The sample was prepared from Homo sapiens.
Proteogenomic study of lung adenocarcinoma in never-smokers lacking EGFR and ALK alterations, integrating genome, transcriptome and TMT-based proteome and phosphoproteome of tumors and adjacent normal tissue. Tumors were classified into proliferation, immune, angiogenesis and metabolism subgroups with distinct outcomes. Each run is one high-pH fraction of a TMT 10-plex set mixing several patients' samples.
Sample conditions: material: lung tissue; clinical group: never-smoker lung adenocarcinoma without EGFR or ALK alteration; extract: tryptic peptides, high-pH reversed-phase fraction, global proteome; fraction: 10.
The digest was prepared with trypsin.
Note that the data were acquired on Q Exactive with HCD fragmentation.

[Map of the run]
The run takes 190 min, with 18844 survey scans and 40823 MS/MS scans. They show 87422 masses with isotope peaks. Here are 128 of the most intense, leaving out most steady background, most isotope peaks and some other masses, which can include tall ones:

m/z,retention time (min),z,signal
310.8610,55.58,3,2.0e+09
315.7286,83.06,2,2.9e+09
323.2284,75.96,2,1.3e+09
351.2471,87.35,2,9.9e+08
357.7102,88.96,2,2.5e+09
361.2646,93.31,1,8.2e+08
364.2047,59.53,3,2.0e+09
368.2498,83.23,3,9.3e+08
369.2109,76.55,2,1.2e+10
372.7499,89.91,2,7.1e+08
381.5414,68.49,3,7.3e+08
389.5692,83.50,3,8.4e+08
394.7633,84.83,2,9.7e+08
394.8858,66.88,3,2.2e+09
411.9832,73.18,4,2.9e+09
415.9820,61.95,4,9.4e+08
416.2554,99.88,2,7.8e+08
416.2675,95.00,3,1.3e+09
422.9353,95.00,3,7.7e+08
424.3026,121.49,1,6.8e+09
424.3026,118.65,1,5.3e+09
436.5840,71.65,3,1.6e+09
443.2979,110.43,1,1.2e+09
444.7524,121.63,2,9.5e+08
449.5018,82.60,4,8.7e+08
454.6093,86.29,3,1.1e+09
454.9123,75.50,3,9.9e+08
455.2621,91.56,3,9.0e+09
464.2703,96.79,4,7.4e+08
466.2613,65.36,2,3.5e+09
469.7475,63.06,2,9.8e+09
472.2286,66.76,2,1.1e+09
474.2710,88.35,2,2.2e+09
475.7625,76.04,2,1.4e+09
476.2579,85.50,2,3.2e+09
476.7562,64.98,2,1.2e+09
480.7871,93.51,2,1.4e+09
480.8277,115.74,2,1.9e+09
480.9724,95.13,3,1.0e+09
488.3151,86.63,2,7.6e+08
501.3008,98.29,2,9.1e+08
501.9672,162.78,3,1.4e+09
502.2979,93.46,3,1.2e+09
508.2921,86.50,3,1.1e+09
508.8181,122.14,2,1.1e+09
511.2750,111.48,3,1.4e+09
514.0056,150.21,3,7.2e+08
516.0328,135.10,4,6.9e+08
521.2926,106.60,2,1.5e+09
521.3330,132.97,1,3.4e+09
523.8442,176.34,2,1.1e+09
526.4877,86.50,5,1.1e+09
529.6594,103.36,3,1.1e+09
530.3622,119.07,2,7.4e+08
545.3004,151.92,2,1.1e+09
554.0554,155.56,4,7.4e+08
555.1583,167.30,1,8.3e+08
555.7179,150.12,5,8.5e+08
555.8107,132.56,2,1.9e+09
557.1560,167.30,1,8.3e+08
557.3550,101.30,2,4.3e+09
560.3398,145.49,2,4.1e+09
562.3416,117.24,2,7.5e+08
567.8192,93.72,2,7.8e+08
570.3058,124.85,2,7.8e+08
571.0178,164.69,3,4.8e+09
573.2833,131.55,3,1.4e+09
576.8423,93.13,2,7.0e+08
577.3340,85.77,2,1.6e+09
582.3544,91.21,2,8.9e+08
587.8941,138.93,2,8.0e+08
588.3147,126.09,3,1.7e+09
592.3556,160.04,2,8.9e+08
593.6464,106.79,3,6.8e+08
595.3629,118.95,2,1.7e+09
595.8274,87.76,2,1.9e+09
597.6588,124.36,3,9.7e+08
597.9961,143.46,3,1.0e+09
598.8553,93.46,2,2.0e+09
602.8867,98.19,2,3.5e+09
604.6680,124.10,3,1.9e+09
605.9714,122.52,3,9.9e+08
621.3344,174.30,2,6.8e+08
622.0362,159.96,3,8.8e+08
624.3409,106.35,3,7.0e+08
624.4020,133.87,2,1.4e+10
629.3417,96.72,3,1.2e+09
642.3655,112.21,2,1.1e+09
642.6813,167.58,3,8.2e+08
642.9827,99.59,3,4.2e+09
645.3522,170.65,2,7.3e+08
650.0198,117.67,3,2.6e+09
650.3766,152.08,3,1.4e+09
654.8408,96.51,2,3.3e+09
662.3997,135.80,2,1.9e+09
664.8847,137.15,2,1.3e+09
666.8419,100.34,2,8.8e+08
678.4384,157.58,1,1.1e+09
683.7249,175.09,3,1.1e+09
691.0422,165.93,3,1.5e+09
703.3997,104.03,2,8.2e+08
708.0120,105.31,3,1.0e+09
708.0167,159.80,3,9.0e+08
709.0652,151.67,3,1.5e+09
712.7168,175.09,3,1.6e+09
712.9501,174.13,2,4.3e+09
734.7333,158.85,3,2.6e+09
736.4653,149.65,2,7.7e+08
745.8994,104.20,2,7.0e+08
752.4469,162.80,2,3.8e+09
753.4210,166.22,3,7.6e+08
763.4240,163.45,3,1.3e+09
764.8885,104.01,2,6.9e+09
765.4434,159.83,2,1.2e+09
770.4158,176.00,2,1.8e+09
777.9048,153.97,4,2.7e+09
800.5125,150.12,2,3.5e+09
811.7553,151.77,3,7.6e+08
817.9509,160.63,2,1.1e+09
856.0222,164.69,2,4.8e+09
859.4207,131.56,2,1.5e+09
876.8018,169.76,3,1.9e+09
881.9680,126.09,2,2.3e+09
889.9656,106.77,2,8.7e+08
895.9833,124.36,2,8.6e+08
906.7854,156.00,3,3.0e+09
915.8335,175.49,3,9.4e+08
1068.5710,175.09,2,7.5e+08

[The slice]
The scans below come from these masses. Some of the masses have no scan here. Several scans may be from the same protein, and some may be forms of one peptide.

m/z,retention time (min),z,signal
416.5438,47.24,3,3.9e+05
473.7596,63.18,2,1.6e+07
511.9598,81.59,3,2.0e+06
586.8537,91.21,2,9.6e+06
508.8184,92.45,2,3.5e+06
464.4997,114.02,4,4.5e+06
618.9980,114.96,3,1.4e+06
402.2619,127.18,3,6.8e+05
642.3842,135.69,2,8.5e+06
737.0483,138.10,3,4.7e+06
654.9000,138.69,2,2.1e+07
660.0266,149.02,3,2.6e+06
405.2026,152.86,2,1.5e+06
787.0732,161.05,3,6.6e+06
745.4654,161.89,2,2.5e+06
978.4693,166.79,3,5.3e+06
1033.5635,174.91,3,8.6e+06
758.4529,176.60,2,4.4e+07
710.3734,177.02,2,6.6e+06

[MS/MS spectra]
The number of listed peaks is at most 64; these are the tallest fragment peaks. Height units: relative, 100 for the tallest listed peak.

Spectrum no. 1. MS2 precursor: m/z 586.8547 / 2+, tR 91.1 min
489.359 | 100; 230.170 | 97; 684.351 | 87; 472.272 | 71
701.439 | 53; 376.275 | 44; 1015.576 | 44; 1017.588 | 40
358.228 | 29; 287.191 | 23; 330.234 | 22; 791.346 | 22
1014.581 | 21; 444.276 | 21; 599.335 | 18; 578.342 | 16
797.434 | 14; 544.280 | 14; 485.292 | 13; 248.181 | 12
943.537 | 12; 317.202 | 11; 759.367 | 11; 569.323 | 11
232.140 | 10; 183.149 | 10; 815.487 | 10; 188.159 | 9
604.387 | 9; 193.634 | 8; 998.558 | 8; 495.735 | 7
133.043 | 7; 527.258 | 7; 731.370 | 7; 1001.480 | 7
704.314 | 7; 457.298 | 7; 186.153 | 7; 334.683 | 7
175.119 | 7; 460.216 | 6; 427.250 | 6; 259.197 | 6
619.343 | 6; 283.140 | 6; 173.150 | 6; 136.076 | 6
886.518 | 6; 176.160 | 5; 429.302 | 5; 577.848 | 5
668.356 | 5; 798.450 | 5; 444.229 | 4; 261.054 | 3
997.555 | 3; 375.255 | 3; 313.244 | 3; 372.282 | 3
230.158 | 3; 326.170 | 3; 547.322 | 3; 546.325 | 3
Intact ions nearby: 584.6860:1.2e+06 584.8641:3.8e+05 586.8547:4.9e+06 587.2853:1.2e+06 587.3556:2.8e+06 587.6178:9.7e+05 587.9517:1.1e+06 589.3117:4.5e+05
Ions assigned: 489.359 is y2; 230.170 is cleaved tag; 684.351 is b5; 472.272 is b3; 701.439 is y4; 376.275 is y1; 358.228 is b2; 287.191 is b1; 330.234 is a2; 444.276 is a3; 578.342 is p-NH3^2; 797.434 is b6; 569.323 is b4; 815.487 is y5; 604.387 is y3; 259.197 is a1; 283.140 is internal ANP; 886.518 is y6; 577.848 is p-H2O^2; 798.450 is y5-NH3; 326.170 is internal PDL
Plausible peptides: {"[TMT6plex]-GANPDLK[TMT6plex]": 0.99}
Protein: Cyclin-dependent kinase 4 inhibitor C (CDKN2C, P42773)

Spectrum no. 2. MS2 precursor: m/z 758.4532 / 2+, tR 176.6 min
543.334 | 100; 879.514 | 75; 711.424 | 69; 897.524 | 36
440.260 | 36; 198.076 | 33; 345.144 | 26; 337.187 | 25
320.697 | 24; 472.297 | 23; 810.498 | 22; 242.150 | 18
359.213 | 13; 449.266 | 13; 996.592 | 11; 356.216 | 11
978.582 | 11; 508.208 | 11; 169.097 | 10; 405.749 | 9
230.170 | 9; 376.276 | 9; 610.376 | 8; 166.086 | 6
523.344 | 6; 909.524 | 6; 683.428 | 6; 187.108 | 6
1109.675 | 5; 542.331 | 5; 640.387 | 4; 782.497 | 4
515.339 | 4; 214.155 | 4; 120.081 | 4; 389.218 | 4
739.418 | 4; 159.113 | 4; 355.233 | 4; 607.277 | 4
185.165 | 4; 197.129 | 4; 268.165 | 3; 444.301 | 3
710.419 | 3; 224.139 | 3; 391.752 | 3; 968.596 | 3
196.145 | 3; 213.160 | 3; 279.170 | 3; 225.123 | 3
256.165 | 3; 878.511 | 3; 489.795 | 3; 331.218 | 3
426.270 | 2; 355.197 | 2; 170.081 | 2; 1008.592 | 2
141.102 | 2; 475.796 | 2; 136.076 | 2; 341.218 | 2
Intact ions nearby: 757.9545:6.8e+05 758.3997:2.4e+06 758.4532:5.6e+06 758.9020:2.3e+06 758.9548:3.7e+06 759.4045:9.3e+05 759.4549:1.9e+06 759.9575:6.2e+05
Ions assigned: 543.334 is b3; 879.514 is b7-H2O; 711.424 is b5; 897.524 is b7; 472.297 is b2; 810.498 is b6; 242.150 is internal LQ; 359.213 is b1; 996.592 is b8; 978.582 is b8-H2O; 169.097 is internal AP; 230.170 is cleaved tag; 166.086 is y1; 683.428 is a5; 187.108 is internal VS; 1109.675 is b9; 640.387 is b4; 782.497 is a6; 515.339 is a3; 214.155 is internal LQ-CO; 120.081 is F immonium; 389.218 is y3-H2O; 159.113 is internal VS-CO; 355.233 is internal LQL; 185.165 is internal VL-CO; 268.165 is internal PAV; 444.301 is a2; 968.596 is a8; 213.160 is internal VL; 279.170 is y2; 331.218 is a1; 355.197 is internal PAVS; 141.102 is internal AP-CO; 341.218 is internal VLQ
Plausible peptides: {"[TMT6plex]-ELAPAVSVLQLF": 0.99}
Protein: Coatomer subunit gamma-1 (COPG1, Q9Y678) (or a close relative)

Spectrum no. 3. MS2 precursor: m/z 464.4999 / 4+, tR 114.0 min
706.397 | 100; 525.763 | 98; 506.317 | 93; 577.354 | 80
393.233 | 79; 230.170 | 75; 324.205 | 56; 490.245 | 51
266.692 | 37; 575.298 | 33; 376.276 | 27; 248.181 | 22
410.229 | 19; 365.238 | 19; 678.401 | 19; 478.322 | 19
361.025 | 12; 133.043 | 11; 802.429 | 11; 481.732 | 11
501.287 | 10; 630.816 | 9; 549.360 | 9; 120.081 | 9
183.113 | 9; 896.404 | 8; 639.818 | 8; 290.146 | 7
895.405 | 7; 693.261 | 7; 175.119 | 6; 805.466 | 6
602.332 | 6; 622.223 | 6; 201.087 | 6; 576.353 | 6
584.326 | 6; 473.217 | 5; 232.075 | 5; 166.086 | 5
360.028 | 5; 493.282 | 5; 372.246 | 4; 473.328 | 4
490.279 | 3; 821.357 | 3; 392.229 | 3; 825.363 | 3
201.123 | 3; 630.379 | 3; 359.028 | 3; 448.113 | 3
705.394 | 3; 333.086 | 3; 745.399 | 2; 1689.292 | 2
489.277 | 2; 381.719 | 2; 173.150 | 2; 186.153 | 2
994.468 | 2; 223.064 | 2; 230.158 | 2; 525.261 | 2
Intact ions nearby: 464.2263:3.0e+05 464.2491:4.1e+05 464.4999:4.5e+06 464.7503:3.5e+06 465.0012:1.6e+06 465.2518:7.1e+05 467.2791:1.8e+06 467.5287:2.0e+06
Ions assigned: 706.397 is b4; 525.763 is y7^2; 506.317 is b2; 577.354 is b3; 393.233 is b1; 230.170 is cleaved tag; 324.205 is y3^2; 490.245 is y6^2; 266.692 is y2^2; 575.298 is y8^2; 376.276 is y1; 410.229 is y5^2; 365.238 is a1; 678.401 is a4; 478.322 is a2; 133.043 is C(cam) immonium; 802.429 is y5-NH3; 481.732 is y6-NH3^2; 630.816 is y9-H2O^2; 549.360 is a3; 639.818 is y9^2; 805.466 is b5; 201.087 is internal AE; 232.075 is internal AC[Carbamidomethyl]; 630.379 is y3-NH3; 448.113 is internal C[Carbamidomethyl]GDD; 333.086 is internal C[Carbamidomethyl]GD; 745.399 is y4-NH3; 381.719 is y4^2
Plausible peptides: {"[TMT6plex]-YLAEVAC[Carbamidomethyl]GDDRK[TMT6plex]": 0.99}
Protein: 14-3-3 protein theta (YWHAQ, P27348)

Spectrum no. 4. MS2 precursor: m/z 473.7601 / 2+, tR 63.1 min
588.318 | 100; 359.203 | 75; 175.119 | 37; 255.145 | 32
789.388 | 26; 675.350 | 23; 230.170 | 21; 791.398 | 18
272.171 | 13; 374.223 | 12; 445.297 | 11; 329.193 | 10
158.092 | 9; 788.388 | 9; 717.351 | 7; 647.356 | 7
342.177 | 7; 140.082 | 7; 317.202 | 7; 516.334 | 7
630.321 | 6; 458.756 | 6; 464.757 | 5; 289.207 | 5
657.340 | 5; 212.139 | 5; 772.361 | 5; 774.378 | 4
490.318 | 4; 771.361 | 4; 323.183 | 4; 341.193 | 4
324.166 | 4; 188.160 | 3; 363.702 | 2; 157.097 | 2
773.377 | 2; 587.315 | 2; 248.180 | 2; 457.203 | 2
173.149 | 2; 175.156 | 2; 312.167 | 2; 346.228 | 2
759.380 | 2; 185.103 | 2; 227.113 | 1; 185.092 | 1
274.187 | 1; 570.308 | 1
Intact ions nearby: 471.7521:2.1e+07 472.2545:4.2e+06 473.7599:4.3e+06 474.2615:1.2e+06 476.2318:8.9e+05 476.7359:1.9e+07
Ions assigned: 588.318 is b4; 359.203 is y3; 175.119 is y1; 255.145 is y2-NH3; 675.350 is b5; 230.170 is cleaved tag; 272.171 is y2; 374.223 is b2; 445.297 is a3; 158.092 is y1-NH3; 647.356 is a5; 342.177 is y3-NH3; 317.202 is b1; 630.321 is y6; 464.757 is p-H2O^2; 289.207 is a1; 657.340 is b5-H2O; 341.193 is y3-H2O; 157.097 is internal GV; 457.203 is y4-NH3; 346.228 is a2; 185.092 is internal SP; 570.308 is b4-H2O
Plausible peptides: {"[TMT6plex]-SGVDSPR": 0.95}
Protein: WAS/WASL-interacting protein family member 1 (WIPF1, O43516)

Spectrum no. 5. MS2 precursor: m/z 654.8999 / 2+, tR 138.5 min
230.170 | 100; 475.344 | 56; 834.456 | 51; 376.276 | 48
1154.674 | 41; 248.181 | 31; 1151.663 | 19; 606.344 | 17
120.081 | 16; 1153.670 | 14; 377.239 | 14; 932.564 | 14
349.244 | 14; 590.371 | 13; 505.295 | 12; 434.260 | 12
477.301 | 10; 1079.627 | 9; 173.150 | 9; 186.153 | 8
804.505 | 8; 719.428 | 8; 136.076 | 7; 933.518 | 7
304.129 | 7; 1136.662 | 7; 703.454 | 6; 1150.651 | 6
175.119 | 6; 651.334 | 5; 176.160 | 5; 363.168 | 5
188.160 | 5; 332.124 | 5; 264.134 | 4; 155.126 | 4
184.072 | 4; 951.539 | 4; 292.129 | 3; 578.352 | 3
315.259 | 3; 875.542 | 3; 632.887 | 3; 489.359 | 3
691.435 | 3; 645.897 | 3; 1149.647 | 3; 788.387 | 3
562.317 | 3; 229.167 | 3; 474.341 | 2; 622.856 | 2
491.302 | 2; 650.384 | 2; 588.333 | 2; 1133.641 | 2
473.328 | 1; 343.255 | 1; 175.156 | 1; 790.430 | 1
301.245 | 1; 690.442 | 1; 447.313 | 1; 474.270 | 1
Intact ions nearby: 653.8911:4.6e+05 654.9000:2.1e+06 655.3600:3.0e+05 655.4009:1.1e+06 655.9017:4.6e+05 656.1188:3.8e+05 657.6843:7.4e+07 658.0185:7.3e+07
Ions assigned: 230.170 is cleaved tag; 475.344 is y2; 834.456 is b6; 376.276 is y1; 606.344 is b4; 120.081 is F immonium; 377.239 is b1; 932.564 is y7; 349.244 is a1; 590.371 is y3; 505.295 is b3; 434.260 is b2; 477.301 is a3; 804.505 is y5; 719.428 is b5; 933.518 is b7; 703.454 is y4; 578.352 is a4; 875.542 is y6; 691.435 is a5; 645.897 is p-H2O^2; 588.333 is b4-H2O
Plausible peptides: {"[TMT6plex]-FGATLDVK[TMT6plex]": 0.99}
Protein: Protein transport protein Sec23B (SEC23B, Q15437)

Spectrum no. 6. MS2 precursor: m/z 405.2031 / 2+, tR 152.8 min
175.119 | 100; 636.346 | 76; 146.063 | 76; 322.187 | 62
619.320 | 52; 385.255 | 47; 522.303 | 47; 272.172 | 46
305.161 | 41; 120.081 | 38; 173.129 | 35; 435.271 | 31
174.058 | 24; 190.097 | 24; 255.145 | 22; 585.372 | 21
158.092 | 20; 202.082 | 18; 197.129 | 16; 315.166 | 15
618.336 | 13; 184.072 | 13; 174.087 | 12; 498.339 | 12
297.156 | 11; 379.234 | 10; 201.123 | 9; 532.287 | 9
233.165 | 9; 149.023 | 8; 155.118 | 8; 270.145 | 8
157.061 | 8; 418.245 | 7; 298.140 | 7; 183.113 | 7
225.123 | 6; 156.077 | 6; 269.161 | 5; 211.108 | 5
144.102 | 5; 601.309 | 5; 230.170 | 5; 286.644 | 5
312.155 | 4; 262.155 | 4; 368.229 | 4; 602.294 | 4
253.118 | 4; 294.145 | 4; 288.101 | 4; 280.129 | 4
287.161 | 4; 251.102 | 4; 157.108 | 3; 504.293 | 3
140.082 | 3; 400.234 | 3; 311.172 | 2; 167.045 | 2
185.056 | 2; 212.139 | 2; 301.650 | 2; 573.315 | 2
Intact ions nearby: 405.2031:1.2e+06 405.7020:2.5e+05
Ions assigned: 175.119 is y1; 636.346 is y6; 146.063 is a1; 619.320 is y6-NH3; 522.303 is y4; 120.081 is F immonium; 174.058 is b1; 158.092 is y1-NH3; 618.336 is y6-H2O; 288.101 is b3; 157.108 is y1-H2O; 504.293 is y4-H2O
Plausible peptides: {"[Acetyl]-MGGLFSR": 0.25, "none of these": 0.75}
Protein: Endoplasmic reticulum junction formation protein lunapark (LNPK, Q9C0E8), if the peptide is right

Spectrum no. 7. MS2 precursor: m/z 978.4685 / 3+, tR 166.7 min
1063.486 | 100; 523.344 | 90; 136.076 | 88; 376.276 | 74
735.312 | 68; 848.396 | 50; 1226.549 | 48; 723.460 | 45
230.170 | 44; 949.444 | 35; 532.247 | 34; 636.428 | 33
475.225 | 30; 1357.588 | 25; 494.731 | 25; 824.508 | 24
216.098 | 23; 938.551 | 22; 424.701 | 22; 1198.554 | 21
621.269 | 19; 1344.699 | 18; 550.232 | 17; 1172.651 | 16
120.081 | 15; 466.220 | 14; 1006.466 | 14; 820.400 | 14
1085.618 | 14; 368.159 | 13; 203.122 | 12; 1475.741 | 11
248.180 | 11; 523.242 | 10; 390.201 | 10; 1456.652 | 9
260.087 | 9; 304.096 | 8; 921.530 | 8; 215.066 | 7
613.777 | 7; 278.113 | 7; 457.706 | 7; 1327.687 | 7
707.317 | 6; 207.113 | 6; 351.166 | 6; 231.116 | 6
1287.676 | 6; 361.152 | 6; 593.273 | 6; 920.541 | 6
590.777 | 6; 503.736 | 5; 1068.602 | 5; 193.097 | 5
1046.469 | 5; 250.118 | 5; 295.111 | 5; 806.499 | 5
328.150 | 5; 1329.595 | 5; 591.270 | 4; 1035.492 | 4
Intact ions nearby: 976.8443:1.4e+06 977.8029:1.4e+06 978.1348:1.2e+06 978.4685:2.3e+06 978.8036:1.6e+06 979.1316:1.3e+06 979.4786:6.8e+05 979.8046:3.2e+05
Ions assigned: 1063.486 is b8; 523.344 is y2; 136.076 is Y immonium; 376.276 is y1; 735.312 is b4; 848.396 is b5; 1226.549 is b9; 723.460 is y4; 230.170 is cleaved tag; 949.444 is b6; 636.428 is y3; 1357.588 is b10; 824.508 is y5; 216.098 is internal NT; 938.551 is y6; 1198.554 is a9; 621.269 is b3; 1344.699 is y10; 550.232 is b2; 1172.651 is y8; 120.081 is F immonium; 1006.466 is b7; 820.400 is a5; 1085.618 is y7; 203.122 is internal MV-CO; 1475.741 is y11; 390.201 is b1; 1456.652 is b11; 260.087 is internal GDS; 304.096 is internal MGD; 921.530 is y6-NH3; 278.113 is internal GGY; 707.317 is a4; 231.116 is internal MV; 1287.676 is y9; 593.273 is a3; 920.541 is y6-H2O; 1068.602 is y7-NH3; 1046.469 is b8-NH3; 295.111 is internal YM; 806.499 is y5-H2O; 1329.595 is a10; 1035.492 is a8
Plausible peptides: {"[TMT6plex]-C[Carbamidomethyl]C[Carbamidomethyl]ANLTGGYMVMGDSFNTSLFK[TMT6plex] isolated at M+2": 0.99}
Protein: Protein transport protein Sec23B (SEC23B, Q15437)

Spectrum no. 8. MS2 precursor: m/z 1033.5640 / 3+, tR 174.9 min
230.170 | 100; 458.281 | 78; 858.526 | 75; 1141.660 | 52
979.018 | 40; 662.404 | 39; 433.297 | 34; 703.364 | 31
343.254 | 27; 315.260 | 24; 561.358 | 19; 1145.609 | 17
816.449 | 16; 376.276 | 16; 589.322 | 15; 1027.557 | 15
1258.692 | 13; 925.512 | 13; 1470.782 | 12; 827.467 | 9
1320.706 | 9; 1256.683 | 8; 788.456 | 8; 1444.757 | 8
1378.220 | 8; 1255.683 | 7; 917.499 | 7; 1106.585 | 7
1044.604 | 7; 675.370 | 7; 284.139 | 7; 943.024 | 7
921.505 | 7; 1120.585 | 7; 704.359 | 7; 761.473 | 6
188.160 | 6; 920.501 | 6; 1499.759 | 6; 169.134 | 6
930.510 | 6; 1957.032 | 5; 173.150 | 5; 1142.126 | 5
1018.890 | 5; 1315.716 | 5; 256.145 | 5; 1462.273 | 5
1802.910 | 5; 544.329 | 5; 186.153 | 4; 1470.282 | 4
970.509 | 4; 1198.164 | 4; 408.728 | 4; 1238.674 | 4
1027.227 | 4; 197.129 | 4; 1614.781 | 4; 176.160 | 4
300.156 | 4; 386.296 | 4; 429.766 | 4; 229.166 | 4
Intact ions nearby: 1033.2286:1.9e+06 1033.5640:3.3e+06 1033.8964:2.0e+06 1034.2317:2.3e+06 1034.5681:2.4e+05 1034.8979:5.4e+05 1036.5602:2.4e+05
Ions assigned: 230.170 is cleaved tag; 458.281 is b2; 858.526 is y6; 1141.660 is y8; 979.018 is b15^2; 662.404 is y4; 433.297 is y2; 703.364 is b4; 343.254 is b1; 315.260 is a1; 561.358 is y3; 1145.609 is b8; 816.449 is b5; 376.276 is y1; 589.322 is b3; 1027.557 is p-H2O^3 iso1; 1258.692 is b9; 827.467 is y12^2; 1320.706 is y21^2; 1256.683 is y9; 788.456 is a5; 1444.757 is b11; 1378.220 is y22^2; 917.499 is b6; 1044.604 is y7; 675.370 is a4; 284.139 is internal PW; 921.505 is b14^2; 1120.585 is b17^2; 761.473 is y5; 920.501 is y14^2; 169.134 is internal PV-CO; 1957.032 is b15; 1315.716 is b10; 256.145 is internal PW-CO; 544.329 is y3-NH3; 970.509 is b15-NH3^2; 1198.164 is y19^2; 1238.674 is y9-H2O; 1027.227 is p-H2O^3; 197.129 is internal PV; 300.156 is internal LGE; 429.766 is y6^2
Plausible peptides: {"[TMT6plex]-IDMNLTDLLGELQRDPWPVTQGK[TMT6plex] isolated at M+1": 0.99}
Protein: Protein transport protein Sec23B (SEC23B, Q15437)

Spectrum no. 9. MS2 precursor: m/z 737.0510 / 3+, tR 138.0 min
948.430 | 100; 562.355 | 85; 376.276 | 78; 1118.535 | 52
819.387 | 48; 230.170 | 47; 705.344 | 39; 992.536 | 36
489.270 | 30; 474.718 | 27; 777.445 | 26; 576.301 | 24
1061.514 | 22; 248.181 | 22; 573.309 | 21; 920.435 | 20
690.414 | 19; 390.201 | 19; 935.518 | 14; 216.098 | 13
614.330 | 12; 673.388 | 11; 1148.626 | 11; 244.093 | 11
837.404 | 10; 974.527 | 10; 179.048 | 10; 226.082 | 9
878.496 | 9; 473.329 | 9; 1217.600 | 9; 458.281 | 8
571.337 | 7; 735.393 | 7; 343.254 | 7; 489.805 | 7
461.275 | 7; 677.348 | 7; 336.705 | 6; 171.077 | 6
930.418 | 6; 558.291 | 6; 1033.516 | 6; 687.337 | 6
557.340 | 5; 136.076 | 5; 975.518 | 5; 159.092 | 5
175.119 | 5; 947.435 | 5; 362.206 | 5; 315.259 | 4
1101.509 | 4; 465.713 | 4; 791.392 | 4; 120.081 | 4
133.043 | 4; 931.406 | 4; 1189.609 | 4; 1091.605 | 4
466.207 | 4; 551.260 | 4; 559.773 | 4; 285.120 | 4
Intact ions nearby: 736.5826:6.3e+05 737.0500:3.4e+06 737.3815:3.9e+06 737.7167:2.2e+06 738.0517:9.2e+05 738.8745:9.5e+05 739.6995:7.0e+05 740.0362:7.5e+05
Ions assigned: 948.430 is b6; 562.355 is y2; 376.276 is y1; 1118.535 is b8; 819.387 is b5; 230.170 is cleaved tag; 705.344 is b4; 992.536 is y7; 489.270 is b2; 777.445 is y4; 576.301 is b3; 1061.514 is b7; 920.435 is a6; 690.414 is y3; 390.201 is b1; 935.518 is y6; 216.098 is internal SQ; 673.388 is y3-NH3; 1148.626 is y9; 244.093 is internal EN; 974.527 is y7-H2O; 226.082 is internal EN-H2O; 878.496 is y5; 1217.600 is b9; 461.275 is a2; 677.348 is a4; 930.418 is b6-H2O; 558.291 is b3-H2O; 1033.516 is a7; 687.337 is b4-H2O; 975.518 is y7-NH3; 159.092 is W immonium; 362.206 is a1; 1101.509 is b8-NH3; 791.392 is a5; 133.043 is C(cam) immonium; 931.406 is b6-NH3; 1189.609 is a9; 1091.605 is y8
Plausible peptides: {"[TMT6plex]-C[Carbamidomethyl]VSENELGVGGTSQWK[TMT6plex]": 0.99}
Protein: Protein transport protein Sec23B (SEC23B, Q15437)

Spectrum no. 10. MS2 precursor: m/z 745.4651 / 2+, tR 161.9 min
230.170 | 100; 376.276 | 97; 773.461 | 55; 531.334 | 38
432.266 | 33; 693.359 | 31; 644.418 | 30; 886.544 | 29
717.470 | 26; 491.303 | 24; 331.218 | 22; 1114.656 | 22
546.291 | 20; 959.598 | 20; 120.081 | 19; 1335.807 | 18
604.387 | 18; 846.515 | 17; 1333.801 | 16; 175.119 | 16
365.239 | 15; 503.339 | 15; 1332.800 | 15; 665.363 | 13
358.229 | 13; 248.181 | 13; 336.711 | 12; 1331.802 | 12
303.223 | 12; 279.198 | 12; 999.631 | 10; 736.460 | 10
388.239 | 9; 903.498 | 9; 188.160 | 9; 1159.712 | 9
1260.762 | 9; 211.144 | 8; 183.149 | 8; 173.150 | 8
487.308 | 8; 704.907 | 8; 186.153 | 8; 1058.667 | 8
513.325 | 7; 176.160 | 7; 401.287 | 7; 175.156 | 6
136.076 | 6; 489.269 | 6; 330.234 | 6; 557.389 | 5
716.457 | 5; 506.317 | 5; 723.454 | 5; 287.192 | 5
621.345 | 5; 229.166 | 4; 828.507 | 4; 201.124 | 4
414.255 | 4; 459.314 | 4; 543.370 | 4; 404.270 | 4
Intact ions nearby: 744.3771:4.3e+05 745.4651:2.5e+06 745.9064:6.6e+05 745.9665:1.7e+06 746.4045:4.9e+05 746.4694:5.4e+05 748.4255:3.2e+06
Ions assigned: 230.170 is cleaved tag; 376.276 is y1; 773.461 is b5; 531.334 is b3; 432.266 is b2; 644.418 is b4; 886.544 is b6; 717.470 is y4; 491.303 is y2; 331.218 is b1; 1114.656 is b8; 959.598 is y6; 604.387 is y3; 846.515 is y5; 503.339 is a3; 303.223 is a1; 999.631 is b7; 736.460 is p-H2O^2; 1159.712 is y8; 1058.667 is y7; 513.325 is b3-H2O; 828.507 is y5-H2O; 201.124 is internal TV; 414.255 is b2-H2O; 404.270 is a2
Plausible peptides: {"[TMT6plex]-TTVLELLDK[TMT6plex]": 0.99}
Protein: 14-3-3 protein theta (YWHAQ, P27348)

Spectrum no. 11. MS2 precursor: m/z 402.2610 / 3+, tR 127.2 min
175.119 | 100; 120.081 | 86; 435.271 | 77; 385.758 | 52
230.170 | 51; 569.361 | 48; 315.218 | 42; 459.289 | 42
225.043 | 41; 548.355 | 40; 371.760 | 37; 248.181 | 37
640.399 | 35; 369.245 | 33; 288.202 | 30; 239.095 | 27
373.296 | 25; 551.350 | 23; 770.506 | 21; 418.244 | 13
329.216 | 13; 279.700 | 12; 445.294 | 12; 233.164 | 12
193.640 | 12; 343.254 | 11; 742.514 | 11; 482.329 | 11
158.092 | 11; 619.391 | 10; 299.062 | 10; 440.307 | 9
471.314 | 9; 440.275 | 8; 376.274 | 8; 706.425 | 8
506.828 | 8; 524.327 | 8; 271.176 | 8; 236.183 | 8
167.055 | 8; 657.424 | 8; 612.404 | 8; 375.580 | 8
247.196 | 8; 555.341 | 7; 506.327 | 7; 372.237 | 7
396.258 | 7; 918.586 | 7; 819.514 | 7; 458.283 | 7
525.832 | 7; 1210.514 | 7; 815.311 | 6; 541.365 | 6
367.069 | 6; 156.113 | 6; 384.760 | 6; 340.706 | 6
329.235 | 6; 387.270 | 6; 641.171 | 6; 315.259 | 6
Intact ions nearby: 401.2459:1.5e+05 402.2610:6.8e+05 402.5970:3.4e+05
Ions assigned: 175.119 is y1; 120.081 is F immonium; 435.271 is y3; 385.758 is b5^2; 230.170 is cleaved tag; 569.361 is b3-NH3; 459.289 is b6^2; 548.355 is y4; 640.399 is b4-NH3; 288.202 is y2; 770.506 is b5; 418.244 is y3-NH3; 329.216 is b4^2; 193.640 is b1^2; 742.514 is a5; 482.329 is b2-NH3; 158.092 is y1-NH3; 619.391 is y5; 706.425 is y6; 506.828 is b7-H2O^2; 271.176 is y2-NH3; 657.424 is b4; 396.258 is p-H2O^3; 819.514 is y7
Plausible peptides: {"[TMT6plex]-RLSAIFLR": 0.99}
Protein: Protein polybromo-1 (PBRM1, Q86U86)

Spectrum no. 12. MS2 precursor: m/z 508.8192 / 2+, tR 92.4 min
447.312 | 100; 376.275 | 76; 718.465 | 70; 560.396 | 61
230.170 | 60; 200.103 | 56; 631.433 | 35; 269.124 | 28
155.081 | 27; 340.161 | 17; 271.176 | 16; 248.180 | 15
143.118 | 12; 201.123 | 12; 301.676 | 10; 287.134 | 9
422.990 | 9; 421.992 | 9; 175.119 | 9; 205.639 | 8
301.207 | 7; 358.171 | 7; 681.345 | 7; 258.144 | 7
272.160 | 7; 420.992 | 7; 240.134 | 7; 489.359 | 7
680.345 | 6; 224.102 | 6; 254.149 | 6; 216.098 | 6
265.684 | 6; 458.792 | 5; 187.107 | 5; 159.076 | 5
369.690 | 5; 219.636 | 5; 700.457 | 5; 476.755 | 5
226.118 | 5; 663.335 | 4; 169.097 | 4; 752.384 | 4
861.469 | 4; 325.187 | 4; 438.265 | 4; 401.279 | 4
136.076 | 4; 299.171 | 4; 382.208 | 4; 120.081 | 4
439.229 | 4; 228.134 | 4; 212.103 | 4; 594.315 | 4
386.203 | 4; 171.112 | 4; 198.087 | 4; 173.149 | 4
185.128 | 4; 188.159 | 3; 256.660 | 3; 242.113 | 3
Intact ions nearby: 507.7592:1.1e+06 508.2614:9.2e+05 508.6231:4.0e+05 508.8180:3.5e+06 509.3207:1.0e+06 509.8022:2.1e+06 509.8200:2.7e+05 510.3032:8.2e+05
Ions assigned: 447.312 is y2; 376.275 is y1; 718.465 is y5; 560.396 is y3; 230.170 is cleaved tag; 200.103 is b3; 631.433 is y4; 271.176 is a4; 143.118 is internal AV-CO; 258.144 is internal AVS; 272.160 is internal SAL; 240.134 is internal AVS-H2O; 254.149 is internal SAL-H2O; 187.107 is internal VS; 159.076 is internal SA; 700.457 is y5-H2O; 169.097 is internal VS-H2O; 299.171 is b4; 439.229 is b6-H2O; 228.134 is internal GAV; 386.203 is b5; 171.112 is internal AV; 185.128 is internal AL
Plausible peptides: {"AGAVSALAK[TMT6plex]": 0.99}
Protein: Coatomer subunit gamma-1 (COPG1, Q9Y678)

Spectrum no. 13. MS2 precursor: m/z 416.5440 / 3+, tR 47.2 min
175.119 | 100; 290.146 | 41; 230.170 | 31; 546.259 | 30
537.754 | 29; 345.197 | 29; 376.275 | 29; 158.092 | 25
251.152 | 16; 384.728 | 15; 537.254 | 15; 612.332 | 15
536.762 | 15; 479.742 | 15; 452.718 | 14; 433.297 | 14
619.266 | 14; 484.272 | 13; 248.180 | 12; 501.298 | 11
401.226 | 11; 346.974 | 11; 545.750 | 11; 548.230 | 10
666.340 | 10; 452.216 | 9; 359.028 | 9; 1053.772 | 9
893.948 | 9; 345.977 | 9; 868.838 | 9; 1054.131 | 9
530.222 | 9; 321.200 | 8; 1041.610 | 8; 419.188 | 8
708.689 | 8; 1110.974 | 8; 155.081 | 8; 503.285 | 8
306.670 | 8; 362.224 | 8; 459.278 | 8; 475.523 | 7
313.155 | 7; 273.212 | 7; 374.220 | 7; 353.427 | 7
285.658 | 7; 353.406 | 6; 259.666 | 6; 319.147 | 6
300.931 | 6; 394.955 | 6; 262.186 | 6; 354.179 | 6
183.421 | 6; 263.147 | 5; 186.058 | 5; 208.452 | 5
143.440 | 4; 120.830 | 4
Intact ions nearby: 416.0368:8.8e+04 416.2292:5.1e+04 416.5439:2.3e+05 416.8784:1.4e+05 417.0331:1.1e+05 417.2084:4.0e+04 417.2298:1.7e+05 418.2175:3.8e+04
Ions assigned: 175.119 is y1; 290.146 is y2; 230.170 is cleaved tag; 345.197 is b1; 158.092 is y1-NH3; 251.152 is b2^2; 537.254 is b7^2; 612.332 is b3-NH3; 479.742 is b6^2; 619.266 is y5; 484.272 is b2-NH3; 501.298 is b2; 548.230 is y4; 452.216 is y7^2; 530.222 is y4-H2O; 419.188 is y3; 306.670 is b3-NH3^2
Plausible peptides: {"[TMT6plex]-DRQAEEDR": 0.99}
Protein: Leukocyte immunoglobulin-like receptor subfamily B member 1 (LILRB1, Q8NHL6) (or a close relative)

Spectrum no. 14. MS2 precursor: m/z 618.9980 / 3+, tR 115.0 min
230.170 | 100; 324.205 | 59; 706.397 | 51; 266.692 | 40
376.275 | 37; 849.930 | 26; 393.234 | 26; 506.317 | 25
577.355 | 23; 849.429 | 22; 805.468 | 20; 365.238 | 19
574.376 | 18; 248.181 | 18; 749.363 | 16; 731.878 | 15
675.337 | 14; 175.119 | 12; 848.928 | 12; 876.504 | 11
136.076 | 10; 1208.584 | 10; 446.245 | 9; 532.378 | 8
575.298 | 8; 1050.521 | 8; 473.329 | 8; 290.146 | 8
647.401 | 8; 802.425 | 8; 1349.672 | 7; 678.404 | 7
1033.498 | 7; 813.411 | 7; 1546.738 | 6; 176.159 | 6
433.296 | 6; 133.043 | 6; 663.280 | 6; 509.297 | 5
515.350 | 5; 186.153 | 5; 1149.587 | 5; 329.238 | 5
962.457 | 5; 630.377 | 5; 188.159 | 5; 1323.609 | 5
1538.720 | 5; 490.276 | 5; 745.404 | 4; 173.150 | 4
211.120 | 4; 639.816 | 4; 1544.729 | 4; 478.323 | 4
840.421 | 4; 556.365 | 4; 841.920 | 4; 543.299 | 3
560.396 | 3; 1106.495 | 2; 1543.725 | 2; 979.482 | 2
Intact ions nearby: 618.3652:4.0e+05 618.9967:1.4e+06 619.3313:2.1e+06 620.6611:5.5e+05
The same neutral mass as scan 3, at another charge. Shared peaks include scan 3's b3, b4, b5, y1, y2^2, y3^2, y8^2 and y9^2.
Ions assigned: 230.170 is cleaved tag; 324.205 is y3^2; 706.397 is b4; 266.692 is y2^2; 376.275 is y1; 393.234 is b1; 506.317 is b2; 577.355 is b3; 805.468 is b5; 365.238 is a1; 731.878 is y11^2; 675.337 is y10^2; 876.504 is b6; 136.076 is Y immonium; 1208.584 is b9; 532.378 is y2; 575.298 is y8^2; 1050.521 is y7; 647.401 is y3; 802.425 is y5-NH3; 1349.672 is y10; 678.404 is a4; 1033.498 is y7-NH3; 133.043 is C(cam) immonium; 515.350 is y2-NH3; 1149.587 is y8; 962.457 is y6-NH3; 630.377 is y3-NH3; 1323.609 is b10; 745.404 is y4-NH3; 639.816 is y9^2; 478.323 is a2; 979.482 is y6
Plausible peptides: {"[TMT6plex]-YLAEVAC[Carbamidomethyl]GDDRK[TMT6plex]": 0.99}
Protein: 14-3-3 protein theta (YWHAQ, P27348)

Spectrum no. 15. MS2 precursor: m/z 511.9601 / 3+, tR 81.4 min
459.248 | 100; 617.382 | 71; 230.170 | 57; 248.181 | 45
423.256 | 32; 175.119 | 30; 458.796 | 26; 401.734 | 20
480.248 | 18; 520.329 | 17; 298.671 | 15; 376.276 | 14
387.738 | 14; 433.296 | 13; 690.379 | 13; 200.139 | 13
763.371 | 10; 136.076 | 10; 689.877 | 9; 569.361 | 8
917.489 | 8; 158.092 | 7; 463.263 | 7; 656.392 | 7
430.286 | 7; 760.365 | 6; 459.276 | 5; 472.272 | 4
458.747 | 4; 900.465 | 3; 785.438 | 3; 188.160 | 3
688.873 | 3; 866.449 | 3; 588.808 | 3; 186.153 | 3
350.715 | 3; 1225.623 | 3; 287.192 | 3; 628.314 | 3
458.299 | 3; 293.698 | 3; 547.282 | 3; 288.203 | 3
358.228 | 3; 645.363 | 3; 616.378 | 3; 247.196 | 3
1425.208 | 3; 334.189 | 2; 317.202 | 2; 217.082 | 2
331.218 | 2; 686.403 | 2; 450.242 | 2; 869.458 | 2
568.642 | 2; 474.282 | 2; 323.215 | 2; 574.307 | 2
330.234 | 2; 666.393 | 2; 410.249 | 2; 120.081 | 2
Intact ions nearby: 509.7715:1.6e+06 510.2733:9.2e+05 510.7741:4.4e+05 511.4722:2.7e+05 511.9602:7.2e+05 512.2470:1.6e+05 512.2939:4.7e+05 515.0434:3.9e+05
Ions assigned: 459.248 is b6^2; 617.382 is y4; 230.170 is cleaved tag; 401.734 is b5^2; 520.329 is y3; 376.276 is y1; 433.296 is y2; 569.361 is b3-NH3; 917.489 is b6; 656.392 is b4-NH3; 430.286 is b2; 900.465 is b6-NH3; 785.438 is b5-NH3; 293.698 is b3^2; 317.202 is b1; 217.082 is internal SE; 450.242 is b6-H2O^2
Plausible peptides: {"[TMT6plex]-SLRSEDPSGK[TMT6plex]": 0.99}
Protein: Atypical kinase COQ8A, mitochondrial (COQ8A, Q8NI60)

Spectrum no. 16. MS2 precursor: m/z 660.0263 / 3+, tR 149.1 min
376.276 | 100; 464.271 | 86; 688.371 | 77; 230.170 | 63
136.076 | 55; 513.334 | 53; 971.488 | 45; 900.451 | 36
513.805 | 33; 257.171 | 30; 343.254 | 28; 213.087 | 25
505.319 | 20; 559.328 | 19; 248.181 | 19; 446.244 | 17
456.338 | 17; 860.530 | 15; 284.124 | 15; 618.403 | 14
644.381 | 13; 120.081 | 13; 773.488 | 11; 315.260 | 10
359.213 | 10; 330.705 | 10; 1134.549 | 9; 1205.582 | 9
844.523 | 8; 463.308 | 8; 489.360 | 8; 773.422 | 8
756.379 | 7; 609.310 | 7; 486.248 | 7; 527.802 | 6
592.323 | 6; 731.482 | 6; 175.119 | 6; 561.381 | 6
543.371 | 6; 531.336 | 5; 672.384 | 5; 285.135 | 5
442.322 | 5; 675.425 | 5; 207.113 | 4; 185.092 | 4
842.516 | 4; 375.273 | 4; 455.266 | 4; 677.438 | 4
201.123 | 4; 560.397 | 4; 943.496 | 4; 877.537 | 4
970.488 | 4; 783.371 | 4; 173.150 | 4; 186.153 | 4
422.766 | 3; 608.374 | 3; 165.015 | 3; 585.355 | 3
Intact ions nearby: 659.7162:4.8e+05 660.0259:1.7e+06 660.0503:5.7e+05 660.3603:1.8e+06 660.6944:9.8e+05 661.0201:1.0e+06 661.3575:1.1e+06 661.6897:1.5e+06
Ions assigned: 376.276 is y1; 688.371 is b4; 230.170 is cleaved tag; 136.076 is Y immonium; 513.334 is y2; 971.488 is b7; 900.451 is b6; 257.171 is y2^2; 213.087 is internal PD; 559.328 is b3; 446.244 is b2; 284.124 is internal PDA; 120.081 is F immonium; 773.488 is y4; 359.213 is b1; 330.705 is y3^2; 1134.549 is b8; 1205.582 is b9; 844.523 is y5; 531.336 is a3; 285.135 is internal FH; 185.092 is internal PD-CO; 201.123 is internal SL; 943.496 is a7; 422.766 is y5^2
Plausible peptides: {"[TMT6plex]-ESLEPDAYALFHK[TMT6plex]": 0.99}
Protein: E3 ubiquitin-protein ligase RNF31 (RNF31, Q96EP0)

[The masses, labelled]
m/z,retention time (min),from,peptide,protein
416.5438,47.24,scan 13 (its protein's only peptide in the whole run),[TMT6plex]-DRQAEEDR,LILRB1 (or a close relative) (rests on one peptide)
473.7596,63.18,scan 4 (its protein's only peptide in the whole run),[TMT6plex]-SGVDSPR,WIPF1 (rests on one peptide)
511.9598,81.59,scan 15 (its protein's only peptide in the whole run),[TMT6plex]-SLRSEDPSGK[TMT6plex],COQ8A (rests on one peptide)
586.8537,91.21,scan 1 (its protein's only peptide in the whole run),[TMT6plex]-GANPDLK[TMT6plex],CDKN2C (rests on one peptide)
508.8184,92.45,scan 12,AGAVSALAK[TMT6plex],COPG1
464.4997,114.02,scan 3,[TMT6plex]-YLAEVAC[Carbamidomethyl]GDDRK[TMT6plex],YWHAQ
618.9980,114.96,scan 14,[TMT6plex]-YLAEVAC[Carbamidomethyl]GDDRK[TMT6plex],YWHAQ
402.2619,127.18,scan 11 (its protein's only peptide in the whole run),[TMT6plex]-RLSAIFLR,PBRM1 (rests on one peptide)
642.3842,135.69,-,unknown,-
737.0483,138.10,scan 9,[TMT6plex]-C[Carbamidomethyl]VSENELGVGGTSQWK[TMT6plex],SEC23B
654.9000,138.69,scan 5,[TMT6plex]-FGATLDVK[TMT6plex],SEC23B
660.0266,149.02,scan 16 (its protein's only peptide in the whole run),[TMT6plex]-ESLEPDAYALFHK[TMT6plex],RNF31 (rests on one peptide)
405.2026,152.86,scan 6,[Acetyl]-MGGLFSR (only a guess),"LNPK, if the peptide is right"
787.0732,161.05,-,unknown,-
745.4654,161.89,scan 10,[TMT6plex]-TTVLELLDK[TMT6plex],YWHAQ
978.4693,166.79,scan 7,[TMT6plex]-C[Carbamidomethyl]C[Carbamidomethyl]ANLTGGYMVMGDSFNTSLFK[TMT6plex] isolated at M+2,SEC23B
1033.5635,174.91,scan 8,[TMT6plex]-IDMNLTDLLGELQRDPWPVTQGK[TMT6plex] isolated at M+1,SEC23B
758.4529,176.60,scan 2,[TMT6plex]-ELAPAVSVLQLF,COPG1 (or a close relative)
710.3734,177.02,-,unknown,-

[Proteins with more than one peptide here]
- Scans 2 and 12: 2 peptides of Coatomer subunit gamma-1 (COPG1, Q9Y678). These scans cover residues 284-295 and 489-497 of its 874 residues. 1 of the peptides could also come from a close relative.
- Scans 3, 10 and 14: 2 peptides of 14-3-3 protein theta (YWHAQ, P27348). These scans cover residues 95-103 and 128-139 of its 245 residues.
- Scans 5, 7, 8 and 9: 4 peptides of Protein transport protein Sec23B (SEC23B, Q15437). These scans cover residues 238-260, 364-385, 404-411 and 434-449 of its 767 residues.